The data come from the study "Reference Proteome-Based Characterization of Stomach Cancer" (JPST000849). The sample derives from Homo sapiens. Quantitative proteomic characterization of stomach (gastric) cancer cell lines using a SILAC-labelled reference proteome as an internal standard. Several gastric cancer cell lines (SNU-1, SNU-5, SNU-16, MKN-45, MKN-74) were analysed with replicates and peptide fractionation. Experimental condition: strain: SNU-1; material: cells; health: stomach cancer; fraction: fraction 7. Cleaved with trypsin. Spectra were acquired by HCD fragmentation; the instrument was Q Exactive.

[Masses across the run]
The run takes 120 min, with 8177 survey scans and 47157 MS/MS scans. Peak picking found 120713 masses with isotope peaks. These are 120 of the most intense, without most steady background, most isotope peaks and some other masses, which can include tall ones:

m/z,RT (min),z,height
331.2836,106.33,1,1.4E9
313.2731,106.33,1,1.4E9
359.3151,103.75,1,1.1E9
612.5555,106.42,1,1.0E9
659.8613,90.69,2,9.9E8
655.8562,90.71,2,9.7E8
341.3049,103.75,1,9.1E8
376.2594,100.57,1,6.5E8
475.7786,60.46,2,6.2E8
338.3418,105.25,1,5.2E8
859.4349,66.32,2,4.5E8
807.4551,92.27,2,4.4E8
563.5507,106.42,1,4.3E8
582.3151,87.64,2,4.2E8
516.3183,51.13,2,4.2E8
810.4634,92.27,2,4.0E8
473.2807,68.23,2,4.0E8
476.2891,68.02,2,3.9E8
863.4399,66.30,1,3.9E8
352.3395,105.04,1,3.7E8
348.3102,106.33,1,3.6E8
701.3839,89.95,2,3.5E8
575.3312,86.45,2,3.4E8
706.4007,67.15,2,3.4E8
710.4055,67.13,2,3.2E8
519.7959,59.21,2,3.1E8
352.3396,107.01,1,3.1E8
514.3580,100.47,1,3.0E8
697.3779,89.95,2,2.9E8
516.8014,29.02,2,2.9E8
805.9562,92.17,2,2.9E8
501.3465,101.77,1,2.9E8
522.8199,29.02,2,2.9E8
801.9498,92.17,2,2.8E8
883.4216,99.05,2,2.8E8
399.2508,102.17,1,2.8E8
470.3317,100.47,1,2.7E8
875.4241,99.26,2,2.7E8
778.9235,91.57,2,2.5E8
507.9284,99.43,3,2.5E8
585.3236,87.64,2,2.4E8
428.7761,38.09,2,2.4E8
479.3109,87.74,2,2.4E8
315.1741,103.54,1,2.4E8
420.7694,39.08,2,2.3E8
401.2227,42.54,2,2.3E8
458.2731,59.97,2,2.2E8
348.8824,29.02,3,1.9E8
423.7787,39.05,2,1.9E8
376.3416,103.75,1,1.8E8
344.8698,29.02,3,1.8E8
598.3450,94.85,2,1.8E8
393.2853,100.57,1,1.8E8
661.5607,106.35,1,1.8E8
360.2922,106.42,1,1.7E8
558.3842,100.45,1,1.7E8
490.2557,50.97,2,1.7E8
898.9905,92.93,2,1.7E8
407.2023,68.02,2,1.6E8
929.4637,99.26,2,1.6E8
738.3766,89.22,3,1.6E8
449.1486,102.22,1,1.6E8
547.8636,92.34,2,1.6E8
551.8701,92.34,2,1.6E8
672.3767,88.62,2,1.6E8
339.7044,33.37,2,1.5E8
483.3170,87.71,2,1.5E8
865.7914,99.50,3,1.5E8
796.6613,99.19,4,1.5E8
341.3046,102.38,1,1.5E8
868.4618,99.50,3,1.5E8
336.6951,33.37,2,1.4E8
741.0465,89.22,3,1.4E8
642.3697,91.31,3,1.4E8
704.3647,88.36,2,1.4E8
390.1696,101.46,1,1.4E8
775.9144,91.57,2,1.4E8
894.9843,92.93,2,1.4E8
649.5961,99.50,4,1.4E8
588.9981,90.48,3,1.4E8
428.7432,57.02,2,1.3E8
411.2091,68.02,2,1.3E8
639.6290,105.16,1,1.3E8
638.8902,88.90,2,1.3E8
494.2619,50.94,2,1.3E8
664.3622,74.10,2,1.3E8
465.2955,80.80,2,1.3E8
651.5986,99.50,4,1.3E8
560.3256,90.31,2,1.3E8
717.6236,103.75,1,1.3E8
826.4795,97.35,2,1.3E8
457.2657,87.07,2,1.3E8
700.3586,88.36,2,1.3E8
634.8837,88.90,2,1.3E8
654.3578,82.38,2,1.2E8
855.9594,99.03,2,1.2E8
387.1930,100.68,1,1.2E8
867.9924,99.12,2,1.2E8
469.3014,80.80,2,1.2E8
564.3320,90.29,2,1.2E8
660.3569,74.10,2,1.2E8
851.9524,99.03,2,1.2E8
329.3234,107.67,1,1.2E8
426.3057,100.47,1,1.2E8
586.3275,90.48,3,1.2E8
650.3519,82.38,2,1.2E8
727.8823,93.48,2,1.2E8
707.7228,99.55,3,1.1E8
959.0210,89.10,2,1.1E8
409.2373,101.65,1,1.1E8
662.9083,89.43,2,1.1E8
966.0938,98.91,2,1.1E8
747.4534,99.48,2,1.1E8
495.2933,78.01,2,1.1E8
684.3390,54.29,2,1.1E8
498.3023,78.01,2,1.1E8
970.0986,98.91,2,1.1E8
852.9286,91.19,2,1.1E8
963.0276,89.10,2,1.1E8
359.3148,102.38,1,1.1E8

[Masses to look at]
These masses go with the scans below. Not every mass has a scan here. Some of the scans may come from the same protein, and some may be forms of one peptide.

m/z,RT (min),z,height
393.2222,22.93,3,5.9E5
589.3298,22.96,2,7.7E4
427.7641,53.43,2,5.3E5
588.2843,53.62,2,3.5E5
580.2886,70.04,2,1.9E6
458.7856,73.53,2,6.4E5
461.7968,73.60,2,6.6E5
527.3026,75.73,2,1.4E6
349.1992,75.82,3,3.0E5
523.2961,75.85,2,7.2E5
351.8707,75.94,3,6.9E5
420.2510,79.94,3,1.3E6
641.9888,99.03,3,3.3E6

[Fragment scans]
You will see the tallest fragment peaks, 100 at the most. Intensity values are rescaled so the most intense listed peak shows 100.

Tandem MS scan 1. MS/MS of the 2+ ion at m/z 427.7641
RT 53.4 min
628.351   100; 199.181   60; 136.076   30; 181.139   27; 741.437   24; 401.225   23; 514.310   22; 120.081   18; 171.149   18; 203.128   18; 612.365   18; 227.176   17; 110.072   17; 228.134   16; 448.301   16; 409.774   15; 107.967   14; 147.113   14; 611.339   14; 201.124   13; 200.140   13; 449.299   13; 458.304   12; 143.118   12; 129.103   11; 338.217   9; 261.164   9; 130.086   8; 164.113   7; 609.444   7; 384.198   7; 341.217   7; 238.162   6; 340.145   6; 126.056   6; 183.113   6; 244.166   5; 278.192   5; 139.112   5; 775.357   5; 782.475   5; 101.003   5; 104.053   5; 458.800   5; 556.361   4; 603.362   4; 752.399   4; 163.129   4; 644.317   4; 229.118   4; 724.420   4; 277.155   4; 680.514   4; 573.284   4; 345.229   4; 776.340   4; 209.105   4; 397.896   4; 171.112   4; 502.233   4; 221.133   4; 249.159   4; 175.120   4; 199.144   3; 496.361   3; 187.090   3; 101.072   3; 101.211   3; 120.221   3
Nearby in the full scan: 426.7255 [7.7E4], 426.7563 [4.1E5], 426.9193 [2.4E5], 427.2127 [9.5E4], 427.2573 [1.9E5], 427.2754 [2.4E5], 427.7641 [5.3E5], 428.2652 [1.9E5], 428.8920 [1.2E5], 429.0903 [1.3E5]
Peak assignments: 181.139: y1 +R(+6), 238.162: y2 +G, 401.225: y3 +Y, 514.310: y4 +I, 628.351: y5 +N, 741.437: y6 +L, 227.176: b2 +LL, 341.217: b3 +N, 163.129: y1-H2O, 164.113: y1-NH3, 221.133: y2-NH3, 384.198: y3-NH3, 199.181: a2, 200.140: internal LN-CO, 228.134: internal LN, 249.159: internal IY-CO, 277.155: internal IY, 136.076: imm(Y)
Candidate sequences:
1. LLNIYGR(+6) - 0.99
Protein: Unconventional myosin-Id (MYO1D, O94832)

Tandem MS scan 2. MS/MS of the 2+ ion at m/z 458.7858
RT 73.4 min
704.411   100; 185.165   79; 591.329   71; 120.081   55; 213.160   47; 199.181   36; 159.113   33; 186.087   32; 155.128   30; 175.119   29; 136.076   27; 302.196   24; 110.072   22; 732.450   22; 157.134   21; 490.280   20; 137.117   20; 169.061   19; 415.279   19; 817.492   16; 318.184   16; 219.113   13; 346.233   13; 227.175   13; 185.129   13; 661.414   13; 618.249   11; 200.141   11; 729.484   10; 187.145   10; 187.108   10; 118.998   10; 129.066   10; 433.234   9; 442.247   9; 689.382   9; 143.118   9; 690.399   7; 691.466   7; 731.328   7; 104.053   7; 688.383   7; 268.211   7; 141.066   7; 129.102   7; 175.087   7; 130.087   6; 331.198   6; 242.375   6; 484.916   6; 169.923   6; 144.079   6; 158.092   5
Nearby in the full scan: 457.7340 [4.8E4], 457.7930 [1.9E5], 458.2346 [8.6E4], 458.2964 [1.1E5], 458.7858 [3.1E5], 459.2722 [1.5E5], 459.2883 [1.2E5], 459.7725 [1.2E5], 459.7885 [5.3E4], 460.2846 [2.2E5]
Peak assignments: 175.119: y1 +R, 490.280: y4 +MIA, 591.329: y5 +T, 704.411: y6 +L, 817.492: y7 +L, 213.160: b2 +VL, 158.092: y1-NH3, 185.165: a2, 104.053: imm(M)
Candidate sequences:
1. VLLTMIAR - 0.98
Protein: Vesicle-trafficking protein SEC22b (SEC22B, O75396)

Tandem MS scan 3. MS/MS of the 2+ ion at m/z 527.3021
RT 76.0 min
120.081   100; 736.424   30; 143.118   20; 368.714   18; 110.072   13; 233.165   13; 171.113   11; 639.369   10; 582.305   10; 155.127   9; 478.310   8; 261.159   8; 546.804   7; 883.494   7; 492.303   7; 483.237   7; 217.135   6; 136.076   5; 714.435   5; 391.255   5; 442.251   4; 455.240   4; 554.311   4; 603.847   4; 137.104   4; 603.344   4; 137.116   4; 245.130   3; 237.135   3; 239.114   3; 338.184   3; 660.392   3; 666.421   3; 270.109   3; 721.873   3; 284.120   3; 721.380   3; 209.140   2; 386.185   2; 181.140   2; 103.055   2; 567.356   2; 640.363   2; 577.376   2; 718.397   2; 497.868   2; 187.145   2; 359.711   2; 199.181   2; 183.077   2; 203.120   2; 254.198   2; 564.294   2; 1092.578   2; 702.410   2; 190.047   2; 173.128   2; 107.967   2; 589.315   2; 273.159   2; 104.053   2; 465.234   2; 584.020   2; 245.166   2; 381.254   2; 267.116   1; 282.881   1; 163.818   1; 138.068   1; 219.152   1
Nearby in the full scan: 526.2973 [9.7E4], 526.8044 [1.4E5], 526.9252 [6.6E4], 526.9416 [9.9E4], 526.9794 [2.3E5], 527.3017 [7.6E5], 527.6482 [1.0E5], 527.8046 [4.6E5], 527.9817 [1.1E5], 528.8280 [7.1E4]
Peak assignments: 155.127: y1 +K(+8), 254.198: y2 +V, 391.255: y3 +H, 492.303: y4 +T, 639.369: y5 +F, 736.424: y6 +P, 368.714: y6^2, 883.494: y7 +F, 442.251: y7^2, 171.113: b2 +GL, 137.116: y1-H2O, 359.711: y6-H2O^2, 143.118: a2, 209.140: internal HV-CO, 217.135: internal FP-CO, 233.165: internal LF-CO, 237.135: internal HV, 239.114: internal TH, 245.130: internal FP, 261.159: internal LF, 338.184: internal THV, 386.185: internal FTH, 483.237: internal PFTH, 582.305: internal PFTHV, 110.072: imm(H), 120.081: imm(F)
Candidate sequences:
1. GLFPFTHVK(+8) - 0.99
Protein: Crk-like protein (CRKL, P46109)

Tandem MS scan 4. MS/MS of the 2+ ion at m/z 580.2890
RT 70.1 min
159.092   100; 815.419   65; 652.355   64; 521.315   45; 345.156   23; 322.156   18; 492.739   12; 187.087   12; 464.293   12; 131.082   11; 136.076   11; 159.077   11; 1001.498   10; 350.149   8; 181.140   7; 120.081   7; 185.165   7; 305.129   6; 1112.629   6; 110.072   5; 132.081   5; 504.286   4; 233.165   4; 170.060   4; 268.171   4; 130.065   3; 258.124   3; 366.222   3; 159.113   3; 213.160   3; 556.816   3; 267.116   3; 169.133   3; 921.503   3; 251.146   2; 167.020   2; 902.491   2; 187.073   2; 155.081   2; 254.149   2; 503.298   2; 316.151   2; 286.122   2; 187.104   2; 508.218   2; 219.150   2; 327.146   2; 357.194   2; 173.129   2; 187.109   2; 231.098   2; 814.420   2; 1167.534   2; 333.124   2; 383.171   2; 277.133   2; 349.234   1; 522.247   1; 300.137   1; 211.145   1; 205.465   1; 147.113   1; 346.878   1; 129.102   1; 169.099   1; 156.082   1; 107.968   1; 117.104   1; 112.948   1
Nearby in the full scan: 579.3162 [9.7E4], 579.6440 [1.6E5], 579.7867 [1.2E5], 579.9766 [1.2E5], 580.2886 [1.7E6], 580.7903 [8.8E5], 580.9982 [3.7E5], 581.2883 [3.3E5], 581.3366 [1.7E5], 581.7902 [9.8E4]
Peak assignments: 181.140: y1 +R(+6), 268.171: y2 +S, 464.293: y4 +PV, 521.315: y5 +G, 652.355: y6 +M, 815.419: y7 +Y, 1001.498: y8 +W, 159.077: b2 +SA, 345.156: b3 +W, 508.218: b4 +Y, 251.146: y2-NH3, 504.286: y5-NH3, 492.739: y8-NH3^2, 327.146: b3-H2O, 131.082: a2, 155.081: internal GP, 159.113: internal VS-CO, 169.099: internal VS-H2O, 187.109: internal VS, 254.149: internal GPV, 258.124: internal AW, 286.122: internal MGP, 322.156: internal WY-CO, 350.149: internal WY, 136.076: imm(Y), 159.092: imm(W)
Candidate sequences:
1. SAWYMGPVSR(+6) - 0.99
Protein: Crk-like protein (CRKL, P46109)

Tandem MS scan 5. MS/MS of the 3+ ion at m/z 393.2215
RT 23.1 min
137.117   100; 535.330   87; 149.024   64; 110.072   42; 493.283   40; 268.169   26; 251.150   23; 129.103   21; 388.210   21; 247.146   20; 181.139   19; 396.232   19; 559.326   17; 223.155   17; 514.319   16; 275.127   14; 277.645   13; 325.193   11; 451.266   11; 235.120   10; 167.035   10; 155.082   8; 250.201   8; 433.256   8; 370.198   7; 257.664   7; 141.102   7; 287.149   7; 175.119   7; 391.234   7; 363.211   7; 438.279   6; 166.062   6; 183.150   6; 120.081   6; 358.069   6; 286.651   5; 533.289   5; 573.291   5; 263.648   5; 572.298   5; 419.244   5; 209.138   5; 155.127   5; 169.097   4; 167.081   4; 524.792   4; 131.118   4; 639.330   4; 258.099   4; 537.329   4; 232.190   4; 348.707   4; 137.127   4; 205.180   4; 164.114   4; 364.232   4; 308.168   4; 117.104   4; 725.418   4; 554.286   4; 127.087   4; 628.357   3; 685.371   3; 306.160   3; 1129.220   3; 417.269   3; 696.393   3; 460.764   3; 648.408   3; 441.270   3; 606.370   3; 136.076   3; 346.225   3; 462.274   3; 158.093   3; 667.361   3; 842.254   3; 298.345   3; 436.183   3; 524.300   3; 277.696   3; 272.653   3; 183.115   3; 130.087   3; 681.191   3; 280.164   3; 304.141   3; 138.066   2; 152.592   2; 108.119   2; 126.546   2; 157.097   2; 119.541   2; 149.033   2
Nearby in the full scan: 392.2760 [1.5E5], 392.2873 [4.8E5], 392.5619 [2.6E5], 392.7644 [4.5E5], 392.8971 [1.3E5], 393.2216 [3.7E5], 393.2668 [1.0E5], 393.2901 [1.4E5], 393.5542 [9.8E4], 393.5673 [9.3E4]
Peak assignments: 181.139: y1 +R(+6), 325.193: y3 +SG, 396.232: y4 +A, 493.283: y5 +P, 247.146: y5^2, 606.370: y6 +L, 251.150: b2 +IH, 388.210: b3 +H, 572.298: b5 +PS, 286.651: b5^2, 164.114: y1-NH3, 308.168: y3-NH3, 370.198: b3-H2O, 554.286: b5-H2O, 277.645: b5-H2O^2, 667.361: b6-H2O, 223.155: a2, 110.072: imm(H)
Candidate sequences:
1. IHHPSLPASGR(+6) - 0.99
Protein: Tapasin (TAPBP, O15533)

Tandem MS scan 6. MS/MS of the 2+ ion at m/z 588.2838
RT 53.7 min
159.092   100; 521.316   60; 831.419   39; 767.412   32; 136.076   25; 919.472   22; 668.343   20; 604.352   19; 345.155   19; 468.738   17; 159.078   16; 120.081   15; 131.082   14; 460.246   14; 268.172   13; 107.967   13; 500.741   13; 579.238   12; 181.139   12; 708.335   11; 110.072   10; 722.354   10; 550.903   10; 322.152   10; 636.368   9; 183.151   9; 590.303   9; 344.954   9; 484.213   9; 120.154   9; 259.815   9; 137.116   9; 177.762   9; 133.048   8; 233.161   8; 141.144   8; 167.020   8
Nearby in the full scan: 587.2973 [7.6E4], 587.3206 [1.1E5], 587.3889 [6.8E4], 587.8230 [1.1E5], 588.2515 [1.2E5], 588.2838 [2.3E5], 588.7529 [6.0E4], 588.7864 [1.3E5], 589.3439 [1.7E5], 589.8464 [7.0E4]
Relative to scan 4, this peptide measures about 15.99 Da heavier. Shared peaks include scan 4's b2, b3, y1, y2 and y5. Shifted by that mass: that scan's y6 to 668.343, y7 to 831.419.
Peak assignments: 181.139: y1 +R(+6), 268.172: y2 +S, 521.316: y5 +GPV, 668.343: y6 +M(ox), 831.419: y7 +Y, 159.078: b2 +SA, 345.155: b3 +W, 604.352: y6-CH4SO, 767.412: y7-CH4SO, 500.741: y8-NH3^2, 131.082: a2, 136.076: imm(Y), 159.092: imm(W)
Candidate sequences:
1. SAWYM(ox)GPVSR(+6) - 0.99
Protein: Crk-like protein (CRKL, P46109)

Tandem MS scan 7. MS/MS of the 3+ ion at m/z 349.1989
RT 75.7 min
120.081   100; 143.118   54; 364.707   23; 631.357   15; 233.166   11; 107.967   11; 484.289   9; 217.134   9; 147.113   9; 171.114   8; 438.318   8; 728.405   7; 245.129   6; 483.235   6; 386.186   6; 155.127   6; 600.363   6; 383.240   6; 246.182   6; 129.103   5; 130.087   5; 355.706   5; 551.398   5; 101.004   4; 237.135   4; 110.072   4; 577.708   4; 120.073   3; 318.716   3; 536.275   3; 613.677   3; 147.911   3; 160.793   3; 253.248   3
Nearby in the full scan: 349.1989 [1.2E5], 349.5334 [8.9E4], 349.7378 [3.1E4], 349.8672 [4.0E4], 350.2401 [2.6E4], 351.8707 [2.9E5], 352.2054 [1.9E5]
Compared with scan 3, the neutral mass is about 8.01 Da lighter. Shared peaks include that scan's b2. Shifted by that mass: scan 3's y1 to 147.113, y2 to 246.182, y3 to 383.240, y4 to 484.289, y5 to 631.357.
Peak assignments: 147.113: y1 +K, 246.182: y2 +V, 383.240: y3 +H, 484.289: y4 +T, 631.357: y5 +F, 728.405: y6 +P, 364.707: y6^2, 171.114: b2 +GL, 129.103: y1-H2O, 130.087: y1-NH3, 355.706: y6-H2O^2, 143.118: a2, 217.134: internal FP-CO, 237.135: internal HV, 245.129: internal FP, 386.186: internal FTH, 483.235: internal PFTH, 110.072: imm(H), 120.081: imm(F)
Candidate sequences:
1. GLFPFTHVK - 0.99
Protein: Crk-like protein (CRKL, P46109)

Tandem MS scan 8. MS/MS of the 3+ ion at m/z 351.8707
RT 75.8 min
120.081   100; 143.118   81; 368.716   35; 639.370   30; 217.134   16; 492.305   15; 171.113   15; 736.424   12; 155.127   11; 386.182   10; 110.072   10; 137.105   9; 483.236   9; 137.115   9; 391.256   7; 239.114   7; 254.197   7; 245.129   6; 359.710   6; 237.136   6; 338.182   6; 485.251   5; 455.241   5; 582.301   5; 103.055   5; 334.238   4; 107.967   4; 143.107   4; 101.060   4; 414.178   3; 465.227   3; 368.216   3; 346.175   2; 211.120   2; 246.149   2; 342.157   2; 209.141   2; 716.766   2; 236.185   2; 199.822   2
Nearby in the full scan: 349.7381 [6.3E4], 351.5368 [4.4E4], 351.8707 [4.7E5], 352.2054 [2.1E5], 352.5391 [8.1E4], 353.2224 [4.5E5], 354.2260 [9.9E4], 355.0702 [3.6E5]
The same neutral mass as scan 3, in a different charge state and at about the same time. Recurring here: that scan's b2, y1, y2, y3, y4, y5, y6 and y6^2.
Peak assignments: 155.127: y1 +K(+8), 254.197: y2 +V, 391.256: y3 +H, 492.305: y4 +T, 639.370: y5 +F, 736.424: y6 +P, 368.716: y6^2, 171.113: b2 +GL, 137.115: y1-H2O, 236.185: y2-H2O, 359.710: y6-H2O^2, 143.118: a2, 209.141: internal HV-CO, 211.120: internal TH-CO, 217.134: internal FP-CO, 237.136: internal HV, 239.114: internal TH, 245.129: internal FP, 338.182: internal THV, 346.175: internal PFT, 386.182: internal FTH, 483.236: internal PFTH, 485.251: internal FTHV, 582.301: internal PFTHV, 110.072: imm(H), 120.081: imm(F)
Candidate sequences:
1. GLFPFTHVK(+8) - 0.99
Protein: Crk-like protein (CRKL, P46109)

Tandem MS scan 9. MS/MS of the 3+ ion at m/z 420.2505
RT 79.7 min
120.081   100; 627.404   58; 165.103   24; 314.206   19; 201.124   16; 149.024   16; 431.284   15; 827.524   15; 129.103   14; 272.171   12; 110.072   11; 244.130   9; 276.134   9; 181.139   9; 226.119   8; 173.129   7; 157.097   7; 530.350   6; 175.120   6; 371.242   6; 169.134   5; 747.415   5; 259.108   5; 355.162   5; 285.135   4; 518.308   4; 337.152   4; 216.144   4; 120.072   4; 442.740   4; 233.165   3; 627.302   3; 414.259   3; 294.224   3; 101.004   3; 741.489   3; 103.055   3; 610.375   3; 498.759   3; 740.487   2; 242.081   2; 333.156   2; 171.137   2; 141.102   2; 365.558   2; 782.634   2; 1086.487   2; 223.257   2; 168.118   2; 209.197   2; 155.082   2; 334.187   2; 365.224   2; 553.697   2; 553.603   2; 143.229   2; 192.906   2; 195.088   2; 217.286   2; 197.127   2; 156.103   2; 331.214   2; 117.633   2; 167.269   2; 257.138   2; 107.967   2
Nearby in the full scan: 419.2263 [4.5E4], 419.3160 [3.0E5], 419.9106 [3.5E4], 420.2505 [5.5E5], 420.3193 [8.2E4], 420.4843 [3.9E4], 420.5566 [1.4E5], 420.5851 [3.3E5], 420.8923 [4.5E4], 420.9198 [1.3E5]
Peak assignments: 181.139: y1 +R(+6), 294.224: y2 +L, 431.284: y3 +H, 216.144: y3^2, 530.350: y4 +V, 627.404: y5 +P, 314.206: y5^2, 740.487: y6 +L, 827.524: y7 +S, 414.259: y7^2, 276.134: b2 +FQ, 333.156: b3 +G, 610.375: y5-NH3, 259.108: b2-NH3, 129.103: internal GV-CO, 157.097: internal GV, 169.134: internal PV-CO, 173.129: internal SL-CO, 197.127: internal PV, 201.124: internal SL, 226.119: internal GVS-H2O, 244.130: internal GVS, 334.187: internal PVH, 110.072: imm(H), 120.081: imm(F)
Candidate sequences:
1. FQGVSLPVHLR(+6) - 0.99
Protein: Large ribosomal subunit protein mL39 (MRPL39, Q9NYK5)

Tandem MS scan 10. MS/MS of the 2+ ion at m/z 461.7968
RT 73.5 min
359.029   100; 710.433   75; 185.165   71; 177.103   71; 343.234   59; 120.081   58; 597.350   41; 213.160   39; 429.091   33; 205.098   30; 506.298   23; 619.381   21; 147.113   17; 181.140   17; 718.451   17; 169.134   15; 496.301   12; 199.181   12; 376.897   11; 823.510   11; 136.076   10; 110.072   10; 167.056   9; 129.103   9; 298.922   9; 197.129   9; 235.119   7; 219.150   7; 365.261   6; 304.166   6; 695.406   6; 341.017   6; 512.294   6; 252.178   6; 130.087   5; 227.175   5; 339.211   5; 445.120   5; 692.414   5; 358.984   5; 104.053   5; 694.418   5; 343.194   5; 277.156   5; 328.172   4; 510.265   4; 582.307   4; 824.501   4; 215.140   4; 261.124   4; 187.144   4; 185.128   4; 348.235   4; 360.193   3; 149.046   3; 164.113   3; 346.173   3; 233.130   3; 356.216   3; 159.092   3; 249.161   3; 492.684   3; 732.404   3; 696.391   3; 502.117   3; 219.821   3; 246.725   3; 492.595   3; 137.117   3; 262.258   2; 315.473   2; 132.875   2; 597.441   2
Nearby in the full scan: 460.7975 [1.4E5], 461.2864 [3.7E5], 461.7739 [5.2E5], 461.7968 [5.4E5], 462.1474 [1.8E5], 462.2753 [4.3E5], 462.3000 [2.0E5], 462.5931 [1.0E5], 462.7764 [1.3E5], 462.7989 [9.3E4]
Compared with scan 2, this peptide measures about 6.02 Da heavier. The peaks in common include scan 2's b2. Shifted by that mass: scan 2's y1 to 181.140, y4 to 496.301, y5 to 597.350, y6 to 710.433, y7 to 823.510.
Peak assignments: 181.140: y1 +R(+6), 252.178: y2 +A, 365.261: y3 +I, 496.301: y4 +M, 597.350: y5 +T, 710.433: y6 +L, 823.510: y7 +L, 213.160: b2 +VL, 164.113: y1-NH3, 348.235: y3-NH3, 185.165: a2, 104.053: imm(M)
Candidate sequences:
1. VLLTMIAR(+6) - 0.99
Protein: Vesicle-trafficking protein SEC22b (SEC22B, O75396)

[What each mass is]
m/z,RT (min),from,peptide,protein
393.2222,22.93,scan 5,IHHPSLPASGR(+6),TAPBP
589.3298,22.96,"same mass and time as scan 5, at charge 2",IHHPSLPASGR(+6),TAPBP
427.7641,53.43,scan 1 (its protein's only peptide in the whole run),LLNIYGR(+6),MYO1D (rests on one peptide)
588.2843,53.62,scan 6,SAWYM(ox)GPVSR(+6),CRKL
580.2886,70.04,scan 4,SAWYMGPVSR(+6),CRKL
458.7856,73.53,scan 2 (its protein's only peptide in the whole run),VLLTMIAR,SEC22B (rests on one peptide)
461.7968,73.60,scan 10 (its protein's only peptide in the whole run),VLLTMIAR(+6),SEC22B (rests on one peptide)
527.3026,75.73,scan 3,GLFPFTHVK(+8),CRKL
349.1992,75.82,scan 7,GLFPFTHVK,CRKL
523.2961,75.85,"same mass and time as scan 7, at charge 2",GLFPFTHVK,CRKL
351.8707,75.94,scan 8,GLFPFTHVK(+8),CRKL
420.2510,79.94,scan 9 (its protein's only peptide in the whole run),FQGVSLPVHLR(+6),MRPL39 (rests on one peptide)
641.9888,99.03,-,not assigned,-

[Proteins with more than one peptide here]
- Scans 3, 4, 6, 7 and 8: 2 peptides of Crk-like protein (CRKL, P46109). These scans cover residues 12-21 and 284-292 of its 303 residues.